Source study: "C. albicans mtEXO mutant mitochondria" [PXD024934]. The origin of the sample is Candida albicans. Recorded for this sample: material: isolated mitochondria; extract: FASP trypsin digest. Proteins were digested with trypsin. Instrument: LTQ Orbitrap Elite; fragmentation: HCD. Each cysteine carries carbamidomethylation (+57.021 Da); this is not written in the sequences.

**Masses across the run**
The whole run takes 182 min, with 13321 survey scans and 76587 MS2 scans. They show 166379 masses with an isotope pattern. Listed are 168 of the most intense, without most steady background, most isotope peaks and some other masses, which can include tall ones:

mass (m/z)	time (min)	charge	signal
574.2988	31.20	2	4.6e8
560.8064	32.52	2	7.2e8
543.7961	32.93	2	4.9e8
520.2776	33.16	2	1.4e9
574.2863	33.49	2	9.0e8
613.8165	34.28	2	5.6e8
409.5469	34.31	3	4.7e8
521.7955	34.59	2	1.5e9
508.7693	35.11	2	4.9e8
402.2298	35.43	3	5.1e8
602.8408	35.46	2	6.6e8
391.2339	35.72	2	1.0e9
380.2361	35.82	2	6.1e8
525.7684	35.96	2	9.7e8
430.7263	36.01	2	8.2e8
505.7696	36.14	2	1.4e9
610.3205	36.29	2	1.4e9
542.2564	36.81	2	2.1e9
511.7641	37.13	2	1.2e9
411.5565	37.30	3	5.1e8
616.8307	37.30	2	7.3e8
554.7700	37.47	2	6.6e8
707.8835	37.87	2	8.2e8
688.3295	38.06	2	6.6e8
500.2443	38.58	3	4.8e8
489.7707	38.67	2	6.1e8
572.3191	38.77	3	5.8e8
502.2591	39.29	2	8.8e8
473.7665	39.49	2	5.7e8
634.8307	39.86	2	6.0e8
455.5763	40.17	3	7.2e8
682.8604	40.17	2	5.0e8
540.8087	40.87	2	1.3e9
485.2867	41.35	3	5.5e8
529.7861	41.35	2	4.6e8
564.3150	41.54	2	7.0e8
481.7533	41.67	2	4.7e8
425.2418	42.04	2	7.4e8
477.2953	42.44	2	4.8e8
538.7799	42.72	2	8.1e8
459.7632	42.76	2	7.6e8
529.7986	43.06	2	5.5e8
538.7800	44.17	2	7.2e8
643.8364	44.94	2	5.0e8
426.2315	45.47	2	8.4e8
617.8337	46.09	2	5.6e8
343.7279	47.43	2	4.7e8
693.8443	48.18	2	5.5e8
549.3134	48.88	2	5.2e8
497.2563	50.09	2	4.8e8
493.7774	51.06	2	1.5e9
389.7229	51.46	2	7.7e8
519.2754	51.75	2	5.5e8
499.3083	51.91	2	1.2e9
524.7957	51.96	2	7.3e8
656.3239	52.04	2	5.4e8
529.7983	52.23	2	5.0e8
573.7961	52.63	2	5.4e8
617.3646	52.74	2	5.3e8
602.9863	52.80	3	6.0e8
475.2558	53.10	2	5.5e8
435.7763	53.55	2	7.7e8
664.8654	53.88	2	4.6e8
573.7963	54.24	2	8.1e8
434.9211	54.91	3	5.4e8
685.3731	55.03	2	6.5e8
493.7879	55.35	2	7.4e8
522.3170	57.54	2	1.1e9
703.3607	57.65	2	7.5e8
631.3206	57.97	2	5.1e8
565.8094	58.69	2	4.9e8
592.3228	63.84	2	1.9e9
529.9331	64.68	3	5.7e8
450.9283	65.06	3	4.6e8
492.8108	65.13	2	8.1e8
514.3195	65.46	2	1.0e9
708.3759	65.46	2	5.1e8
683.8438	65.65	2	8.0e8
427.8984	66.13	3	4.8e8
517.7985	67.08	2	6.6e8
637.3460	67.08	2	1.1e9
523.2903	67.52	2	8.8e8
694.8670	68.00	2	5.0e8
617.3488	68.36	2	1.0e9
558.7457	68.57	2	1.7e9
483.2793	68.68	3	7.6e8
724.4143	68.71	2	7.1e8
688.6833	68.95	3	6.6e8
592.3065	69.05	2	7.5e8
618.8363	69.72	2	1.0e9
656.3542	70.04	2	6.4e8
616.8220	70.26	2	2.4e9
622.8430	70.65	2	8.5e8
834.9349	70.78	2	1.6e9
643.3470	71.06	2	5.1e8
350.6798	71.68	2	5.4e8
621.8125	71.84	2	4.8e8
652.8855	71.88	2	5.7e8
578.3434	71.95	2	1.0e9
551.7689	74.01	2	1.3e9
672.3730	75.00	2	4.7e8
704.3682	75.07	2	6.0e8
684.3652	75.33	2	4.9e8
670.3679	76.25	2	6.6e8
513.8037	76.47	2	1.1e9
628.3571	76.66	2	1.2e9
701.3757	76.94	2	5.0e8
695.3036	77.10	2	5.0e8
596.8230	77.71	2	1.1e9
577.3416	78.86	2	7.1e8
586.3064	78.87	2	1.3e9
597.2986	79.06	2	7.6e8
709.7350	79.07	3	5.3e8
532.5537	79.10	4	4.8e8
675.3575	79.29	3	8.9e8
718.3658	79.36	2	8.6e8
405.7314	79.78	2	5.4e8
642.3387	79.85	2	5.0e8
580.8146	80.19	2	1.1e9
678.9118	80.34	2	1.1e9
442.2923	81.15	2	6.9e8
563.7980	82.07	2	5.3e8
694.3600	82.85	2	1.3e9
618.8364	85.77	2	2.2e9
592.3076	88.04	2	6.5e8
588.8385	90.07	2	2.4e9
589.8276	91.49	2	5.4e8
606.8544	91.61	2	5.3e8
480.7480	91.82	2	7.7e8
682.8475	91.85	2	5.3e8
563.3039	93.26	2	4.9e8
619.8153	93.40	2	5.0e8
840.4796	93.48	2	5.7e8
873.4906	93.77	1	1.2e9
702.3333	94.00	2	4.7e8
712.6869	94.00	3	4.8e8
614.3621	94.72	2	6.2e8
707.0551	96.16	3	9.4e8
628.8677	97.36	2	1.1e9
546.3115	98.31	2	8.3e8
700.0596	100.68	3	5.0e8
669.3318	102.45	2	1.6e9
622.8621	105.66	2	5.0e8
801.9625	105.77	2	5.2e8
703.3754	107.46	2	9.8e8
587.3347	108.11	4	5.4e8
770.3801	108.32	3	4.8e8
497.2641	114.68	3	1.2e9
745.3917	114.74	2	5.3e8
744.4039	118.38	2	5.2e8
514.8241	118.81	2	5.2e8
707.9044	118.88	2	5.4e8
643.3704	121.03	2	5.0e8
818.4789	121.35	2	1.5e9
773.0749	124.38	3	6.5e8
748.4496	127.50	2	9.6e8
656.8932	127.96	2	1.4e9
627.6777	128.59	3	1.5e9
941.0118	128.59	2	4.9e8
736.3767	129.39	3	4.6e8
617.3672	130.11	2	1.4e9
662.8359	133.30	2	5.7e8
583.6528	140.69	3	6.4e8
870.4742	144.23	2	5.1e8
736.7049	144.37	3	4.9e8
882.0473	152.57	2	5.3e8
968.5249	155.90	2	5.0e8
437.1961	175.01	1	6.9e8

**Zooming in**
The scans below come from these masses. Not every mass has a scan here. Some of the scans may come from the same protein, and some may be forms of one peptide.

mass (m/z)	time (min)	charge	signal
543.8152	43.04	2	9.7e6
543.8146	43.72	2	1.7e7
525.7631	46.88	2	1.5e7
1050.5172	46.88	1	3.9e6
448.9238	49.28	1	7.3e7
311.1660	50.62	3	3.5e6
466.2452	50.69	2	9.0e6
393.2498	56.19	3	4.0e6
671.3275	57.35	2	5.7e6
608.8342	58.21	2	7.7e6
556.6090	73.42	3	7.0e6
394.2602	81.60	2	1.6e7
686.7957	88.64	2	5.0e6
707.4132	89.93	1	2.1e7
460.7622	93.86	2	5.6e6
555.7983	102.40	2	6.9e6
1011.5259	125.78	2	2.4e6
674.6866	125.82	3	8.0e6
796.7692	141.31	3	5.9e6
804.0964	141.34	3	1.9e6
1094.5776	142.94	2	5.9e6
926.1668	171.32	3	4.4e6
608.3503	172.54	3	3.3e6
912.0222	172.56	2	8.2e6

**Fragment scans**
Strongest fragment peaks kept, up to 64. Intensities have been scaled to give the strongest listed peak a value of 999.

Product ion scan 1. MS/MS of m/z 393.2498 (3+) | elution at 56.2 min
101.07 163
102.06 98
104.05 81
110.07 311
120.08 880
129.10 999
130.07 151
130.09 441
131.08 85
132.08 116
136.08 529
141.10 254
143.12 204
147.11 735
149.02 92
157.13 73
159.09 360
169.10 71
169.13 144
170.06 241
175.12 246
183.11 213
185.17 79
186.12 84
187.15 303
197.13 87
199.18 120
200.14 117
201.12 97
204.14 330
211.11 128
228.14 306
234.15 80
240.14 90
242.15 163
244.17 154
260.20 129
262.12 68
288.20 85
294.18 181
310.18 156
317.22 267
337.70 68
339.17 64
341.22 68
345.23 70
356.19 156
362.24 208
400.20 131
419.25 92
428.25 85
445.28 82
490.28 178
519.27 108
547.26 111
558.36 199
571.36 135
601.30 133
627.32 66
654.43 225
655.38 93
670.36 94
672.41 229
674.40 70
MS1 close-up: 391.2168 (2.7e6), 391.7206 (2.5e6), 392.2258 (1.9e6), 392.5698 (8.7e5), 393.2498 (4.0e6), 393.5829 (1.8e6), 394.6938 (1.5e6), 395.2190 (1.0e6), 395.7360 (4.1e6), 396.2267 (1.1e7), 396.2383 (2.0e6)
Ranking: none found

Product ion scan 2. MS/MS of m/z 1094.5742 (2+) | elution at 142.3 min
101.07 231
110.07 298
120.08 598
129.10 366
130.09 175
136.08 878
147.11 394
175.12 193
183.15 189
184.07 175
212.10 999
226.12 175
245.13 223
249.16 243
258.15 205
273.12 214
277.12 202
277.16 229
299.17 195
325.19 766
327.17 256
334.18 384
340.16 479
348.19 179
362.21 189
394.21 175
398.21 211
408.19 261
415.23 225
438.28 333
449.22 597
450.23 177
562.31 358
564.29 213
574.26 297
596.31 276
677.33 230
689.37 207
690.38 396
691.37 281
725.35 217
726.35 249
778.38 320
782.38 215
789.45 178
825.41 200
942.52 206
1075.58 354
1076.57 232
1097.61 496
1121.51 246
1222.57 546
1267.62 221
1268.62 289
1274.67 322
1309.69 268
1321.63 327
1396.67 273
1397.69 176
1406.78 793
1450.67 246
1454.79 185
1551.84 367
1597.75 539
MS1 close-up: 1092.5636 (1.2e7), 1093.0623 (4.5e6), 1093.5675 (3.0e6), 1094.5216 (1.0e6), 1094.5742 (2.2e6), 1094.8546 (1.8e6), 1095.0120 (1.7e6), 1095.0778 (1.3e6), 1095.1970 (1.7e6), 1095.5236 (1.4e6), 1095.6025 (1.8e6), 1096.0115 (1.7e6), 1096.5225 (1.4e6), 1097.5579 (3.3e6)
Ranking: {"SGLANPNQPPSFLFLGLSGSGK": "60%"}
Protein: Chaperone ATPase (HSP104, A0A1D8PTP9), if the peptide is right
Interpreted peaks:
immonium Q 101.07
immonium F 120.08
y1-H2O 129.10
y1-NH3 130.09
y1 147.11
b3 258.15
y4 348.19
b8 782.38
y14 1406.78
Further peaks fit a co-eluting peptide: GSGAYGVFEVTDDITDICAAK (2+, m/z 1095.01): b4 273.12, y4 449.22, y5 562.31, y6 677.33, y7 778.38, y10 1121.51, y11 1222.57, y13 1450.67, y14 1597.75

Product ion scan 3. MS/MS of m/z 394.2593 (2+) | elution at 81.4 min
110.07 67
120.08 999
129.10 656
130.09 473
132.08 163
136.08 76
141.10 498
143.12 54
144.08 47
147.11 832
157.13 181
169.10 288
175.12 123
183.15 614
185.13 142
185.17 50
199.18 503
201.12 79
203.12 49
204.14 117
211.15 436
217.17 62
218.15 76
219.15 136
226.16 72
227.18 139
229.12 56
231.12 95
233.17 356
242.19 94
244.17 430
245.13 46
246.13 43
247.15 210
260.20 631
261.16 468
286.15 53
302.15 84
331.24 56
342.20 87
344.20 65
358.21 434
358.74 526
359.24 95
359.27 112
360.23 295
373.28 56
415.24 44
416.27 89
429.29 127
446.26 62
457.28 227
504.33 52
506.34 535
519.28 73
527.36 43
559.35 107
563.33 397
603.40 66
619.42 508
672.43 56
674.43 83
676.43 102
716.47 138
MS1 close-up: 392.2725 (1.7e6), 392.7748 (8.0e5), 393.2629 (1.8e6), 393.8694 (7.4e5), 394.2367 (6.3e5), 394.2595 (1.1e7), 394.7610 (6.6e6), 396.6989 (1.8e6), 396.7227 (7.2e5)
Ranking: {"LAVMLLK": "99%"}
Protein: Chaperone ATPase (HSP104, A0A1D8PTP9)
Interpreted peaks:
y1-H2O 129.10
y1-NH3 130.09
y1 147.11
a2 157.13
b2 185.13
y2-H2O 242.19
y2 260.20
y3 373.28
b4 415.24
y4 504.33
y5 603.40
y6 674.43

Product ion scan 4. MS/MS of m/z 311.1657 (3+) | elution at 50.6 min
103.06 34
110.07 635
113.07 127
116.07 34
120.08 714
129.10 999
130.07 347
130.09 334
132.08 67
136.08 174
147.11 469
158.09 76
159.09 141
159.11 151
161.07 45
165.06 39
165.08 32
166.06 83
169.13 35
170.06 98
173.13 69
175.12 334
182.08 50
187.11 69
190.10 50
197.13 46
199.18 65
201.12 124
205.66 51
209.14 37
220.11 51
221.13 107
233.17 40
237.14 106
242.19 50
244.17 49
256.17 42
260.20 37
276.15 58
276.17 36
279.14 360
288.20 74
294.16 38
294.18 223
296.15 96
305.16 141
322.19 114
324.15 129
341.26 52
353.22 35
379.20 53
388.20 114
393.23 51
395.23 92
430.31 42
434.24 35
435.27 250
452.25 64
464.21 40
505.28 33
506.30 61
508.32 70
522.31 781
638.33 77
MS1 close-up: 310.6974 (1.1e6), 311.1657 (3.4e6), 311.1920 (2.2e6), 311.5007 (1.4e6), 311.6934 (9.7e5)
Ranking: {"GVHWGTFK": "99%"}
Protein: N-acetylphosphatidylethanolamine-hydrolyzing phospholipase D (CAALFM_C100470CA, Q5ABA9)
Interpreted peaks:
immonium H 110.07
immonium F 120.08
a2 129.10
y1-NH3 130.09
y1 147.11
immonium W 159.09
internal VH-CO 209.14
internal VH 237.14
b3-H2O 276.15
y2-H2O 276.17
b3 294.16
y2 294.18
internal HW-CO 296.15
p-H2O 3+ 305.16
internal HW 324.15
y6-H2O 2+ 379.20
y6 2+ 388.20
y3 395.23
y4-H2O 434.24
y4 452.25
y5 638.33

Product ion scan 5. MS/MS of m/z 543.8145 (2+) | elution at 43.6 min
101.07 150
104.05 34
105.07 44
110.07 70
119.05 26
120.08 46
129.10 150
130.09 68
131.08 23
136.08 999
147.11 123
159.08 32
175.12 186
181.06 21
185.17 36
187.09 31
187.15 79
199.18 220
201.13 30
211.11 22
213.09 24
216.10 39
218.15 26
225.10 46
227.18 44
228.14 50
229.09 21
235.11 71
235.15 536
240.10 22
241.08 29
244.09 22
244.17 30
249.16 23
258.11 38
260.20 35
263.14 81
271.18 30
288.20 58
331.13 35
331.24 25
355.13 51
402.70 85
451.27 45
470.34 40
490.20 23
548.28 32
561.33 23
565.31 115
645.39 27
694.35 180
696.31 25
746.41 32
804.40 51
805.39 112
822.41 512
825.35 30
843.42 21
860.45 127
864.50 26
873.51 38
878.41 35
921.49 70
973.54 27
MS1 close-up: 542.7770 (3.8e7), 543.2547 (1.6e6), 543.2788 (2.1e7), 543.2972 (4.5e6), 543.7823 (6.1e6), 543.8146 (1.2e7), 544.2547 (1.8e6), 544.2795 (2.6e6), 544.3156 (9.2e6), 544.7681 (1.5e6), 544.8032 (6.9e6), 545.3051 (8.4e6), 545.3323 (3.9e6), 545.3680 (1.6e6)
Ranking: {"IINNATELAK": "90%"}
Protein: Chaperone ATPase (HSP104, A0A1D8PTP9)
Interpreted peaks:
y1-H2O 129.10
y1-NH3 130.09
y1 147.11
a2 199.18
y2-NH3 201.13
y2 218.15
b2 227.18
y3 331.24
y5 561.33
y7 746.41
y8-NH3 843.42
y8 860.45
y9 973.54
Further peaks fit a co-eluting peptide: YVQENYIR (2+, m/z 542.78): y1 175.12, b2 263.14, y2 288.20, y3 451.27, y4 565.31, y5 694.35, y6 822.41, y7 921.49

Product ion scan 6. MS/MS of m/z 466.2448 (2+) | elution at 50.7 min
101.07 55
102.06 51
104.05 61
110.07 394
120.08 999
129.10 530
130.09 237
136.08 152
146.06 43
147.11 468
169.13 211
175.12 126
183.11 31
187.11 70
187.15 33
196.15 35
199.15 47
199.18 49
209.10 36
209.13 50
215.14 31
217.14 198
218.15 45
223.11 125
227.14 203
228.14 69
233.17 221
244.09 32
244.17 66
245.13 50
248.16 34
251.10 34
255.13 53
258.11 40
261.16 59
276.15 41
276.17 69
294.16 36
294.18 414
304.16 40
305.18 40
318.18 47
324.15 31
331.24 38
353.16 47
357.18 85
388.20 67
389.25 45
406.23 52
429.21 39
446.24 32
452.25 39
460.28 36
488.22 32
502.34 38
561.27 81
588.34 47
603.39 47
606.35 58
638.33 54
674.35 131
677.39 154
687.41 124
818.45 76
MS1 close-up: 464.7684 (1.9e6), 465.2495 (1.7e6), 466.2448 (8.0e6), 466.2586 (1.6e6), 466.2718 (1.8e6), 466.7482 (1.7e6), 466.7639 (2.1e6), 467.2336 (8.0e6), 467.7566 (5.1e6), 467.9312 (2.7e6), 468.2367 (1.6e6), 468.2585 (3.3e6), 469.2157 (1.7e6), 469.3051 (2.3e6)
Same neutral mass as scan 4, in a different charge state and at about the same time. Shared peaks include that scan's b3, y1, y2, y4, y5 and y6 2+.
Ranking: {"GVHWGTFK": "98%"}
Protein: N-acetylphosphatidylethanolamine-hydrolyzing phospholipase D (CAALFM_C100470CA, Q5ABA9)
Interpreted peaks:
immonium H 110.07
immonium F 120.08
a2 129.10
y1-NH3 130.09
y1 147.11
b3-H2O 276.15
y2-H2O 276.17
b3 294.16
y2 294.18
internal HW 324.15
y6 2+ 388.20
y4 452.25
y5 638.33

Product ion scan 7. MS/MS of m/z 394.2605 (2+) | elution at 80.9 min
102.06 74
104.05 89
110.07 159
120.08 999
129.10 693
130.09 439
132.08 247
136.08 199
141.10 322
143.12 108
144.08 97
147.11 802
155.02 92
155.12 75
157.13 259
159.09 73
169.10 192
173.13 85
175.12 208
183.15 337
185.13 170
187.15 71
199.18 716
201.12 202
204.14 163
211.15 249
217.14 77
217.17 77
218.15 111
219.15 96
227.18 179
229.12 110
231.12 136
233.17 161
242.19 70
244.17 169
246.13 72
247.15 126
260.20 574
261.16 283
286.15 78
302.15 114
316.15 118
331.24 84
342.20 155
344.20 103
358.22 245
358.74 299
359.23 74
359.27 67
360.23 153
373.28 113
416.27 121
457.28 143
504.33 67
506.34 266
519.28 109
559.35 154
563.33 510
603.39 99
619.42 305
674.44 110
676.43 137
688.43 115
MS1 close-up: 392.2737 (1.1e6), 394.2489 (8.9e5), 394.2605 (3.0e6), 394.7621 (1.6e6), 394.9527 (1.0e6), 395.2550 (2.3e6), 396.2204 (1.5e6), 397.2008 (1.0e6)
Same precursor as scan 3. Recurring here: scan 3's b2, y1, y2, y3, y4, y5 and y6.
Ranking: {"LAVMLLK": "99%"}
Protein: Chaperone ATPase (HSP104, A0A1D8PTP9)
Interpreted peaks:
immonium M 104.05
y1-H2O 129.10
y1-NH3 130.09
y1 147.11
a2 157.13
b2 185.13
y2-H2O 242.19
y2 260.20
internal AVM 302.15
internal VML 344.20
internal MLL 358.22
y3 373.28
internal VMLL 457.28
y4 504.33
y5 603.39
y6 674.44

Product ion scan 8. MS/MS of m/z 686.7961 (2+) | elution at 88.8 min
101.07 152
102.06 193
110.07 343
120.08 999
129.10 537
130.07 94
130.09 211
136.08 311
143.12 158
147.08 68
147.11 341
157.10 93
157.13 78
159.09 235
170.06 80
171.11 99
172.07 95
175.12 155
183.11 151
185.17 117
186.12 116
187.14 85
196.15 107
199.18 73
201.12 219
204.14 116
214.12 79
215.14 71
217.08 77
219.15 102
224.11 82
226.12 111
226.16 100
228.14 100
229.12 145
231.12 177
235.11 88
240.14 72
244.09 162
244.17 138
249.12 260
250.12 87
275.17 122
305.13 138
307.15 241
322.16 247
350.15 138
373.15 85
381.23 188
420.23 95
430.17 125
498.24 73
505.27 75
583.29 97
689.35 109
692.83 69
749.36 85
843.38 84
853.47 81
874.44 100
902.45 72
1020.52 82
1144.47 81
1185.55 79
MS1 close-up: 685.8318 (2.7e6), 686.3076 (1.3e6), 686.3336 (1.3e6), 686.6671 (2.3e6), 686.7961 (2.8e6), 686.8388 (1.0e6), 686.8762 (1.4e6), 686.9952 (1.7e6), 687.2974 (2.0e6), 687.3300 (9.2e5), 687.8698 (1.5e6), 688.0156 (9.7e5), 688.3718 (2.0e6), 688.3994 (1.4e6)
Ranking: {"LDDDAMEYLCK": "99%"}
Protein: Chaperone ATPase (HSP104, A0A1D8PTP9)
Interpreted peaks:
immonium E 102.06
y1-H2O 129.10
y1-NH3 130.09
immonium Y 136.08
y1 147.11
a2 201.12
b2 229.12
y2 307.15
y3 420.23
y4 583.29
y6 843.38
y9 1144.47

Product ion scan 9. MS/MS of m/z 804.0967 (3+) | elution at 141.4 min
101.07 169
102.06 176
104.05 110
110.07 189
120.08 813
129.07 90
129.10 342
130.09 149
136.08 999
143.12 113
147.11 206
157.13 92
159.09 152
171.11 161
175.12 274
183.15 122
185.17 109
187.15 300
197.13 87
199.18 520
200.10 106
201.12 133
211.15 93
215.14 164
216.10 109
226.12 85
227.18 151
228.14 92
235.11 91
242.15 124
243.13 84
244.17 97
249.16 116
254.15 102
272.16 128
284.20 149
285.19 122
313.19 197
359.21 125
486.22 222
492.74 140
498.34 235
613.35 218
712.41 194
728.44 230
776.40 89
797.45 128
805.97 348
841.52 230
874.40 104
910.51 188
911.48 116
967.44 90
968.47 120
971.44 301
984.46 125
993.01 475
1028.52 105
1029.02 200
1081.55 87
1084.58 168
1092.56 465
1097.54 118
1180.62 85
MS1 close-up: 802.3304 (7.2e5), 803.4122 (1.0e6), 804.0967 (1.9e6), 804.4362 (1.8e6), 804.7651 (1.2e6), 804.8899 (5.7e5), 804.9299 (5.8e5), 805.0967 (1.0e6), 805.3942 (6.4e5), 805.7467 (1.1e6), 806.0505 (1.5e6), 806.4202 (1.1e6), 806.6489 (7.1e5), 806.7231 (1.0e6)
Ranking: {"LLGAAPGYVGYEEGGILTEPLIR with a sodium ion in place of a proton (+21.982 Da) (unlocalised)": "40%"}
Protein: Chaperone ATPase (HSP104, A0A1D8PTP9), if the peptide is right
Interpreted peaks:
immonium E 102.06
immonium Y 136.08
y1 175.12
a2 199.18
internal GAA 200.10
internal APG 226.12
b2 227.18
internal GGI 228.14
internal LGA 242.15
b3 284.20
internal LGAA 313.19
y4 498.34
y6 728.44
y14-NH3 2+ 776.40
y7 841.52
y18 2+ 993.01
y19 2+ 1028.52
y19 2+ isotope 1029.02
y21 2+ 1092.56

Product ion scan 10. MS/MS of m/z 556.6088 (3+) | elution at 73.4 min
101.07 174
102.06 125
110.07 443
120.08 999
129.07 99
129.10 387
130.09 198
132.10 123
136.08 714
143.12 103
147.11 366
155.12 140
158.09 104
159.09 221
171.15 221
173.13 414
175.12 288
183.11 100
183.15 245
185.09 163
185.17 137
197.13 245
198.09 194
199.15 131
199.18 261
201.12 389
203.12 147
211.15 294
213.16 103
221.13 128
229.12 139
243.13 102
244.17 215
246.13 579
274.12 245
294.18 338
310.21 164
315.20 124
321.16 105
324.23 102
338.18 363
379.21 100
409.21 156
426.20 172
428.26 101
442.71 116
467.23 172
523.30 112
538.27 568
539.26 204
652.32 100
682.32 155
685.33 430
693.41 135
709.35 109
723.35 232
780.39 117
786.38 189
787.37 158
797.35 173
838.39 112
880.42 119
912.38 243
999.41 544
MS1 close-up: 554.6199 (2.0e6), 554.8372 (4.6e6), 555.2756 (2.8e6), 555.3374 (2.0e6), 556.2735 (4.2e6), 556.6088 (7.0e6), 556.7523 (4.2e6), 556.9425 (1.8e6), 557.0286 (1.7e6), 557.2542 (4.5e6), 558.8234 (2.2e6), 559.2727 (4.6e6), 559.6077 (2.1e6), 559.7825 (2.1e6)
Ranking: {"GALHCIGATTFAEYR as its M+1 isotope": "99%"}
Protein: Chaperone ATPase (HSP104, A0A1D8PTP9)
Interpreted peaks:
a2 101.07
immonium E 102.06
immonium H 110.07
immonium F 120.08
b2 129.07
immonium Y 136.08
y1-NH3 158.09
y1 175.12
y2-NH3 321.16
y2 338.18
b4 379.21
y3 467.23
y4 538.27
b6 652.32
y5 685.33
b7 709.35
b8 780.39
y6 786.38

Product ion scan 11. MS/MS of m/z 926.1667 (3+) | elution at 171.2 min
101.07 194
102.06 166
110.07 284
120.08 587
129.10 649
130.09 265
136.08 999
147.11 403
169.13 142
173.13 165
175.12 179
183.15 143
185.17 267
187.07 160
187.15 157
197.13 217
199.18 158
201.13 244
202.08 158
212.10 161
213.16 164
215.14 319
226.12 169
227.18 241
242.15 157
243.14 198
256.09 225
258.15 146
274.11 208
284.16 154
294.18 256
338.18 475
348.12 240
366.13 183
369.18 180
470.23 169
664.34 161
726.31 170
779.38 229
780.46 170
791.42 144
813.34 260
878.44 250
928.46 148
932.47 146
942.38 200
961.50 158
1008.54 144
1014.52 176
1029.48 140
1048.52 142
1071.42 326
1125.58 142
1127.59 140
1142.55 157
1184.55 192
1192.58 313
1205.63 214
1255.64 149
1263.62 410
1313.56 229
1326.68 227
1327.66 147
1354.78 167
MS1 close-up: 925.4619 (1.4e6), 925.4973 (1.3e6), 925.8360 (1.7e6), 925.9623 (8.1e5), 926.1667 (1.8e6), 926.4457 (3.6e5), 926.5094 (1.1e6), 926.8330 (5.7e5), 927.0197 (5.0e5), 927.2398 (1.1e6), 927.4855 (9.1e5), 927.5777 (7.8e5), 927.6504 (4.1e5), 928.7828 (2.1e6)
Ranking: {"DSYVAQDHILLALLEDQSIKDIFK as its M+2 isotope": "85%"}
Protein: Chaperone ATPase (HSP104, A0A1D8PTP9)
Interpreted peaks:
immonium Q 101.07
immonium E 102.06
immonium H 110.07
immonium F 120.08
y1-H2O 129.10
y1-NH3 130.09
immonium Y 136.08
y1 147.11
y2 294.18
b3-H2O 348.12
b3 366.13
b10 1142.55
b11 1255.64
b12 1326.68

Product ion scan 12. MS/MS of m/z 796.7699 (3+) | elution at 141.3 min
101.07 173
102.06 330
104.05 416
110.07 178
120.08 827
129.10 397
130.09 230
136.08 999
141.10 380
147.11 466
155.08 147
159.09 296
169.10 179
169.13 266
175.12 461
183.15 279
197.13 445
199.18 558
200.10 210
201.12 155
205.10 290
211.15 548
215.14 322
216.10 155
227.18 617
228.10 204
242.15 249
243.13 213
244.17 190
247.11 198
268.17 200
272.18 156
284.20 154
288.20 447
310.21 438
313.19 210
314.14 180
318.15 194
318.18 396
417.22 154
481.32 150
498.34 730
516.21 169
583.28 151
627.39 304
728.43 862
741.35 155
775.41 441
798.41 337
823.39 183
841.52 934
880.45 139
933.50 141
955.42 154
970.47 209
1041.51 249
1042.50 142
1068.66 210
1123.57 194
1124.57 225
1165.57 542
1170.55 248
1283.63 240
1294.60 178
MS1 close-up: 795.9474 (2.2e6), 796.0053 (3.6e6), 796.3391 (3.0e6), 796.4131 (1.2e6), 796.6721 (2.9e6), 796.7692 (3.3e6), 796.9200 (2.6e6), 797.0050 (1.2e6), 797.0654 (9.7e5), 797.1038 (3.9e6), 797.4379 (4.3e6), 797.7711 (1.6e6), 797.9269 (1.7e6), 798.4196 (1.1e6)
Ranking: {"LLGAAPGYVGYEEGGILTEPLIR": "90%"}
Protein: Chaperone ATPase (HSP104, A0A1D8PTP9)
Interpreted peaks:
immonium E 102.06
immonium Y 136.08
y1 175.12
a2 199.18
internal GAA 200.10
b2 227.18
internal LGA 242.15
b3 284.20
y2 288.20
internal LGAA 313.19
internal PGY 318.15
internal PGYV 417.22
y4-NH3 481.32
y4 498.34
y5 627.39
y6 728.43
y7 841.52
y17 2+ 933.50

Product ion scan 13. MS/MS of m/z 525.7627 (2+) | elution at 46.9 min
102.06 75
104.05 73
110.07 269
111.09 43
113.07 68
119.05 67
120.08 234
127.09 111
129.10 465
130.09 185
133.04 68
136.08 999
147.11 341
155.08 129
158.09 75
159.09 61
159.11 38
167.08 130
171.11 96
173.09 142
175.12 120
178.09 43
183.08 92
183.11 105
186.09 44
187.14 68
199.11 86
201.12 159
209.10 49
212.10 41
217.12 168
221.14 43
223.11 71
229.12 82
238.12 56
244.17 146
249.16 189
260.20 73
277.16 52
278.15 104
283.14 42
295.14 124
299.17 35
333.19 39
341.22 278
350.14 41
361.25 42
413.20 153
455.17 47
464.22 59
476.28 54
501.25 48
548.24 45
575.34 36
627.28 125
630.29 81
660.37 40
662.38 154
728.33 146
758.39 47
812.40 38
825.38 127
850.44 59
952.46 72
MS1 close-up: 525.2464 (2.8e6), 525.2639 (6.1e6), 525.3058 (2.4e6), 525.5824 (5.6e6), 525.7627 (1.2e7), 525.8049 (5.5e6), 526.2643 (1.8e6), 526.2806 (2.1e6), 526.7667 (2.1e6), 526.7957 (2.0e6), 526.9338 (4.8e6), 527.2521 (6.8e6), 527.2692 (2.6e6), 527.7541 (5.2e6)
Ranking: {"EAGMSVDTIK": "99%"}
Protein: Chaperone ATPase (HSP104, A0A1D8PTP9)
Interpreted peaks:
a1 102.06
immonium M 104.05
y1-H2O 129.10
y1-NH3 130.09
y1 147.11
a2 173.09
b2-H2O 183.08
y2 260.20
y3 361.25
y4 476.28
y5 575.34
y6 662.38
y8 850.44

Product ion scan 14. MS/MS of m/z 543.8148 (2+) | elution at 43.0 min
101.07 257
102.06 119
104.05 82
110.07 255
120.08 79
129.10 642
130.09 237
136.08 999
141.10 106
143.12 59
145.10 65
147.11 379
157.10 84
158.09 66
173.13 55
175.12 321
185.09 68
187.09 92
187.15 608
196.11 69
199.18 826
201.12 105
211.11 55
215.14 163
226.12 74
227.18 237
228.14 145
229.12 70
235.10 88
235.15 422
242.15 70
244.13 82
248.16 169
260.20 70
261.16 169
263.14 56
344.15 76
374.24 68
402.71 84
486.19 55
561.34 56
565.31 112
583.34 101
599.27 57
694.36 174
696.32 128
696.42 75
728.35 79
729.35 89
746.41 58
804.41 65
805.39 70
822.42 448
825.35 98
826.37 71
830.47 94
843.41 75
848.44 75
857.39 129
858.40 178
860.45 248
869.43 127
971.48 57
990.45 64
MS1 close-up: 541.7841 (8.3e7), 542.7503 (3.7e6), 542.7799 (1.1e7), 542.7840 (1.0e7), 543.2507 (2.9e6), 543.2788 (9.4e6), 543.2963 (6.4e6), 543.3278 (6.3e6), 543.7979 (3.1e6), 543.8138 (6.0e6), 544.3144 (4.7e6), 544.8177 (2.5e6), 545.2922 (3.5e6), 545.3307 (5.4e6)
Same precursor as scan 5. Shared peaks include scan 5's b2, y1, y7 and y8.
Ranking: {"IINNATELAK": "90%"}
Protein: Chaperone ATPase (HSP104, A0A1D8PTP9)
Interpreted peaks:
immonium E 102.06
y1-H2O 129.10
y1-NH3 130.09
y1 147.11
a2 199.18
y2-NH3 201.12
b2 227.18
y7 746.41
y8-NH3 843.41
y8 860.45

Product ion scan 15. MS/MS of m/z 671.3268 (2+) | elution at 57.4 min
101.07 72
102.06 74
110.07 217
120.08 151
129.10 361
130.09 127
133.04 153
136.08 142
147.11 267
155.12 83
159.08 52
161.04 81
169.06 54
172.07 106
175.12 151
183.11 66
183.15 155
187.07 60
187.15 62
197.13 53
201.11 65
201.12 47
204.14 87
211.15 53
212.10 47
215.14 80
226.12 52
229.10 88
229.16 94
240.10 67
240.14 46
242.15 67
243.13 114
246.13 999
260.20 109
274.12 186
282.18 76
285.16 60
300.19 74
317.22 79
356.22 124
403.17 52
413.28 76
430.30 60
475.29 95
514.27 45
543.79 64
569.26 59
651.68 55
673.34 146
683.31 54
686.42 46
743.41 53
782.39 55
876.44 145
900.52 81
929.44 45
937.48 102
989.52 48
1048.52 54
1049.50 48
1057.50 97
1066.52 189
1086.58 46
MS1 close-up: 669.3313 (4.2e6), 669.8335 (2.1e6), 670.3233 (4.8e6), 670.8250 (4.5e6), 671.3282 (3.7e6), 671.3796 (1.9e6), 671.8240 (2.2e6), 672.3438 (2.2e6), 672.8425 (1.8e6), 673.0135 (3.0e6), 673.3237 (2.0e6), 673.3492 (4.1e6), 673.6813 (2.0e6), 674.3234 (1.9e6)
Ranking: {"CIESNNFSQLK as its M+2 isotope": "99%"}
Protein: N-acetylphosphatidylethanolamine-hydrolyzing phospholipase D (CAALFM_C100470CA, Q5ABA9)
Interpreted peaks:
immonium Q 101.07
immonium E 102.06
immonium F 120.08
y1-H2O 129.10
y1-NH3 130.09
a1 133.04
y1 147.11
a2 246.13
y2 260.20
b2 274.12
b3 403.17
y4 475.29
y8 937.48
y9-H2O 1048.52
y9-NH3 1049.50
y9 1066.52

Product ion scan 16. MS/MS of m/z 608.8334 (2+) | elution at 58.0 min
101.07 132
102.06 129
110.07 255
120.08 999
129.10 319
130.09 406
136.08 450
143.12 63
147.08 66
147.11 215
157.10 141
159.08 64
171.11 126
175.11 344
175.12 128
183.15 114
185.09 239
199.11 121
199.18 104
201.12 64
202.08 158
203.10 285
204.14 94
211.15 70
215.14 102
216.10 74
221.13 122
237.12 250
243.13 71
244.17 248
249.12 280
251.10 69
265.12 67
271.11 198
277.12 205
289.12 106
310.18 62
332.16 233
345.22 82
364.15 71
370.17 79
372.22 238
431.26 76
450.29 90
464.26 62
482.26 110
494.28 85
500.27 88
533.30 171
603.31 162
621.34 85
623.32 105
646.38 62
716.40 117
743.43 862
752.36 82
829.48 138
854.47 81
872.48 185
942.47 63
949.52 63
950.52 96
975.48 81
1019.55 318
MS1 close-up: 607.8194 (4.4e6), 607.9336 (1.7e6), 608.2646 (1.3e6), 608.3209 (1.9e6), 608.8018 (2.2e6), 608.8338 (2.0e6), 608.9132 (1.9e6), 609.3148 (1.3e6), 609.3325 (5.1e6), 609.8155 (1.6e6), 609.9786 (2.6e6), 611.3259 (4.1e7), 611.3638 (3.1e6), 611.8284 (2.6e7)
Ranking: {"SNSVLIGDAGVGK": "99%"}
Protein: Chaperone ATPase (HSP104, A0A1D8PTP9)
Interpreted peaks:
y1-H2O 129.10
y1-NH3 130.09
y1 147.11
b2 202.08
y2 204.14
b3-H2O 271.11
b3 289.12
b4-H2O 370.17
y5 431.26
y7 603.31
y8 716.40
y9 829.48

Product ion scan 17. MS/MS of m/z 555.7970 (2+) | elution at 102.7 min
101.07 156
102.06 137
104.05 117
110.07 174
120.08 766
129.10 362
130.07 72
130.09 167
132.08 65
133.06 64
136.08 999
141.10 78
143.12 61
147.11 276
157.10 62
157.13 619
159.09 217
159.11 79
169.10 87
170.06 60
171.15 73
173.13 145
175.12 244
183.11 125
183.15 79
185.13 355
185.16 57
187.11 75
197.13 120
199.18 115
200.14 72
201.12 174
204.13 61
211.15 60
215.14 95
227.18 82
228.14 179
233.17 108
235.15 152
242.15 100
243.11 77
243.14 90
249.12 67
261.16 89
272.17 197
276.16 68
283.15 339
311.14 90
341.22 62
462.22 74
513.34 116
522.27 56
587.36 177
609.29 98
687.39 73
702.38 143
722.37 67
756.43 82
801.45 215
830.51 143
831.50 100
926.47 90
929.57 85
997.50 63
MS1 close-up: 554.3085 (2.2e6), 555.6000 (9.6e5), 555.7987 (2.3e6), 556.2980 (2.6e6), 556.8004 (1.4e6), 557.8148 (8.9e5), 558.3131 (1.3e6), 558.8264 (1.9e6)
Ranking: {"LAGFLFADEK": "99%"}
Protein: Chaperone ATPase (HSP104, A0A1D8PTP9)
Interpreted peaks:
immonium E 102.06
immonium F 120.08
y1-H2O 129.10
y1-NH3 130.09
y1 147.11
a2 157.13
b2 185.13
b3 242.15
y2 276.16
y4 462.22
y5 609.29
y6 722.37
y8 926.47
y9 997.50

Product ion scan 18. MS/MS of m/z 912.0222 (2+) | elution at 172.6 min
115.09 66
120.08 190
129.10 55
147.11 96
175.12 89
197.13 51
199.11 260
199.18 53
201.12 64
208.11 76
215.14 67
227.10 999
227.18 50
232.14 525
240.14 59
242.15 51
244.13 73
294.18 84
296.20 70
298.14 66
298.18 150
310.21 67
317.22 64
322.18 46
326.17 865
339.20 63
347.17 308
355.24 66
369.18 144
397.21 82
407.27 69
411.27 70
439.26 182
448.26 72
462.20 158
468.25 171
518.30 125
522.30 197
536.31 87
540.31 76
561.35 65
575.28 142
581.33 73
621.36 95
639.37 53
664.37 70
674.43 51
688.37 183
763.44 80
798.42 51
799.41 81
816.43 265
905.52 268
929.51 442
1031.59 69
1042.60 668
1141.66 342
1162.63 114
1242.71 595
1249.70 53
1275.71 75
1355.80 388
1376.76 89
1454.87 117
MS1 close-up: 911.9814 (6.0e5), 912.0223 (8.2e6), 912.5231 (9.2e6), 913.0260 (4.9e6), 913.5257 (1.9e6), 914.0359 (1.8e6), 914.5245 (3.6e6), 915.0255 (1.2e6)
Ranking: {"AAPEVLTVLLQILDDGR": "99%"}
Protein: Chaperone ATPase (HSP104, A0A1D8PTP9)
Interpreted peaks:
a2 115.09
y1 175.12
internal LT-H2O 197.13
internal PE-CO 199.11
internal LL-CO 199.18
internal TV 201.12
internal LT 215.14
internal PE 227.10
internal LL 227.18
y2 232.14
b3 240.14
internal LQ 242.15
internal APE 298.14
internal PEV 326.17
y3 347.17
internal LLQ 355.24
b4 369.18
internal APEV 397.21
internal PEVL 439.26
y4 462.20
b5 468.25
internal PEVLT 540.31
y5 575.28
b6 581.33
internal PEVLTV 639.37
b7-H2O 664.37
y6 688.37
b8-H2O 763.44
y7-H2O 798.42
y7-NH3 799.41
y7 816.43
y8 929.51
y9 1042.60
y10 1141.66
y11 1242.71
y12 1355.80
y13 1454.87

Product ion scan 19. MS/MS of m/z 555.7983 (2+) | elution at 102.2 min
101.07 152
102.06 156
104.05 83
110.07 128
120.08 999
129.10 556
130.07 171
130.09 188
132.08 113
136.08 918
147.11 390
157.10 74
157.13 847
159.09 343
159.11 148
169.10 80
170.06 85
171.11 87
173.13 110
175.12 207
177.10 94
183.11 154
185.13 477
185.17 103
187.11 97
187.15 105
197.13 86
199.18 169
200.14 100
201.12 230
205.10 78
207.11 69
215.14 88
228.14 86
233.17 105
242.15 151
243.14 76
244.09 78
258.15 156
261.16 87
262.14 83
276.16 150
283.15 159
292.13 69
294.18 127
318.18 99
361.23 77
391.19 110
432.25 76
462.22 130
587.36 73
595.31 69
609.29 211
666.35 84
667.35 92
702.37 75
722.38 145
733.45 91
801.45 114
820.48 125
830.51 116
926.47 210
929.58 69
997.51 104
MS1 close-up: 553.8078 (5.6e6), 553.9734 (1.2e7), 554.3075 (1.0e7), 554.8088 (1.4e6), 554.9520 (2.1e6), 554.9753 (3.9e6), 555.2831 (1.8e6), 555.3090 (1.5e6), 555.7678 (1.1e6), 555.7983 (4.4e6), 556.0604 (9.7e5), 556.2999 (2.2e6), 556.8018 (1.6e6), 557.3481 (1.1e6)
The same precursor as scan 17. The peaks in common include scan 17's b3, y1, y2, y4, y5, y6, y8 and y9.
Ranking: {"LAGFLFADEK": "99%"}
Protein: Chaperone ATPase (HSP104, A0A1D8PTP9)
Interpreted peaks:
immonium E 102.06
immonium F 120.08
y1-H2O 129.10
y1-NH3 130.09
y1 147.11
a2 157.13
b2 185.13
b3 242.15
y2-H2O 258.15
y2 276.16
internal GFL 318.18
y3 391.19
y4 462.22
y5 609.29
y6 722.38
y8 926.47
y9 997.51

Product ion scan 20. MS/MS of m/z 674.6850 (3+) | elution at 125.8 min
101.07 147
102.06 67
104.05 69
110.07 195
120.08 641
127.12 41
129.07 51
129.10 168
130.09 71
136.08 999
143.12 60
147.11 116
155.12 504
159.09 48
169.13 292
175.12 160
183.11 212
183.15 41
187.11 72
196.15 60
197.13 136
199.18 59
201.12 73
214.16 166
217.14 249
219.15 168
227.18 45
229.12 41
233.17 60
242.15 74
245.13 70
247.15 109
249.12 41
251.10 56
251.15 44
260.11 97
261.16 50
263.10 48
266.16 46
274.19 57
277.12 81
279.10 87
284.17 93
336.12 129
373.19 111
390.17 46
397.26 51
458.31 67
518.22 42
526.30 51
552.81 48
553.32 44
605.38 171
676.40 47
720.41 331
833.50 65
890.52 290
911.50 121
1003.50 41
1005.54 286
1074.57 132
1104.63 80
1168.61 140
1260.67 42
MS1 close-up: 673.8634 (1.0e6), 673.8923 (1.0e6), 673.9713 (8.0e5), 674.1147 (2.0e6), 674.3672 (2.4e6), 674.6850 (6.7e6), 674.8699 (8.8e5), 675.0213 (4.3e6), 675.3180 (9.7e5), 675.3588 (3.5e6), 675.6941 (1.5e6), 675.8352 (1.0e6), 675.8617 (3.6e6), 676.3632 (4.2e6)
Ranking: {"IMQLFESVYGNTIELHK": "99%"}
Protein: N-acetylphosphatidylethanolamine-hydrolyzing phospholipase D (CAALFM_C100470CA, Q5ABA9)
Interpreted peaks:
immonium Q 101.07
immonium E 102.06
immonium M 104.05
immonium H 110.07
immonium F 120.08
y1-H2O 129.10
y1-NH3 130.09
immonium Y 136.08
y1 147.11
a2 217.14
b2 245.13
y2-H2O 266.16
y2 284.17
b3 373.19
y3 397.26
y4 526.30
y8 911.50
y9 1074.57
y11 1260.67

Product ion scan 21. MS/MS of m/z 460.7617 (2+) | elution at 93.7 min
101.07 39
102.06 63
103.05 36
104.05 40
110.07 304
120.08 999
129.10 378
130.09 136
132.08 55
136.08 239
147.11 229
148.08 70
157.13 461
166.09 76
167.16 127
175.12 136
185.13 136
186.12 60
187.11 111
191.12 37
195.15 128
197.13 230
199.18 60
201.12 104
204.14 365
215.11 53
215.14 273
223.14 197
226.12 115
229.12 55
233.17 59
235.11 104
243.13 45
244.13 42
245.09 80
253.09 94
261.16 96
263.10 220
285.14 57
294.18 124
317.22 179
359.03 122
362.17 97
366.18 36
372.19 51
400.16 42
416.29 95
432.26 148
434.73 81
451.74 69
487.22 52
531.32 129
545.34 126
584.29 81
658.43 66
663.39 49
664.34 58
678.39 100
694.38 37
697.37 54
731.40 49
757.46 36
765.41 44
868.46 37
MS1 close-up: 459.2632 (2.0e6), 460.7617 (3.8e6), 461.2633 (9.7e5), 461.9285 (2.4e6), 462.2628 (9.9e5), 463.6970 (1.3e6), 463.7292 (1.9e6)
Ranking: {"ELFDVIGK": "99%"}
Protein: N-acetylphosphatidylethanolamine-hydrolyzing phospholipase D (CAALFM_C100470CA, Q5ABA9)
Interpreted peaks:
a1 102.06
immonium F 120.08
y1-H2O 129.10
y1-NH3 130.09
y1 147.11
y2-H2O 186.12
y2-NH3 187.11
y2 204.14
a2 215.14
b2 243.13
y3 317.22
internal FDV 362.17
b3-H2O 372.19
y4 416.29
b4-H2O 487.22
y5 531.32
y6 678.39

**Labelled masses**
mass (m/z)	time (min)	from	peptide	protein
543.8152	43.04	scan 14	IINNATELAK	HSP104
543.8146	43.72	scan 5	IINNATELAK	HSP104
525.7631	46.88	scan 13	EAGMSVDTIK	HSP104
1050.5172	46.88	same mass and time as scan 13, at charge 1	EAGMSVDTIK	HSP104
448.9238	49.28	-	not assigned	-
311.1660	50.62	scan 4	GVHWGTFK	N-acetylphosphatidylethanolamine-hydrolyzing phospholipase D (Q5ABA9)
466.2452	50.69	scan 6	GVHWGTFK	N-acetylphosphatidylethanolamine-hydrolyzing phospholipase D (Q5ABA9)
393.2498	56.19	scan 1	not assigned	-
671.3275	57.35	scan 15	CIESNNFSQLK as its M+2 isotope	N-acetylphosphatidylethanolamine-hydrolyzing phospholipase D (Q5ABA9)
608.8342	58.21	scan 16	SNSVLIGDAGVGK	HSP104
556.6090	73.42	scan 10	GALHCIGATTFAEYR as its M+1 isotope	HSP104
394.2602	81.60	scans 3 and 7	LAVMLLK	HSP104
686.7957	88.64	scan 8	LDDDAMEYLCK	HSP104
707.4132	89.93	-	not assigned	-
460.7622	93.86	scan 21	ELFDVIGK	N-acetylphosphatidylethanolamine-hydrolyzing phospholipase D (Q5ABA9)
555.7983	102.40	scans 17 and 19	LAGFLFADEK	HSP104
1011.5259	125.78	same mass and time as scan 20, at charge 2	IMQLFESVYGNTIELHK	N-acetylphosphatidylethanolamine-hydrolyzing phospholipase D (Q5ABA9)
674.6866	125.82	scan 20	IMQLFESVYGNTIELHK	N-acetylphosphatidylethanolamine-hydrolyzing phospholipase D (Q5ABA9)
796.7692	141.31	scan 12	LLGAAPGYVGYEEGGILTEPLIR	HSP104
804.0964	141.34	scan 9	LLGAAPGYVGYEEGGILTEPLIR plus a sodium ion in place of a proton (+21.982 Da), site not determined (only a guess)	HSP104, if the peptide is right
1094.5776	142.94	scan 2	SGLANPNQPPSFLFLGLSGSGK (uncertain)	HSP104, if the peptide is right
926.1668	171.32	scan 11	DSYVAQDHILLALLEDQSIKDIFK as its M+2 isotope	HSP104
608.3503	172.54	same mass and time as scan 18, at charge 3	AAPEVLTVLLQILDDGR	HSP104
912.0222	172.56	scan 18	AAPEVLTVLLQILDDGR	HSP104

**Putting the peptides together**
- Scans 3, 5, 7, 8, 10, 11, 12, 13, 14, 16, 17, 18 and 19: 10 peptides of Chaperone ATPase (HSP104, A0A1D8PTP9). These scans cover residues 11-20, 106-139, 204-216, 306-320, 624-633, 652-674, 688-704, 803-813 and 837-843 of its 899 residues. Scans 2 and 9 may belong here too.
- Scans 4, 6, 15, 20 and 21: 4 peptides of N-acetylphosphatidylethanolamine-hydrolyzing phospholipase D (CAALFM_C100470CA, Q5ABA9). These scans cover residues 84-100, 136-146, 333-340 and 385-392 of its 441 residues.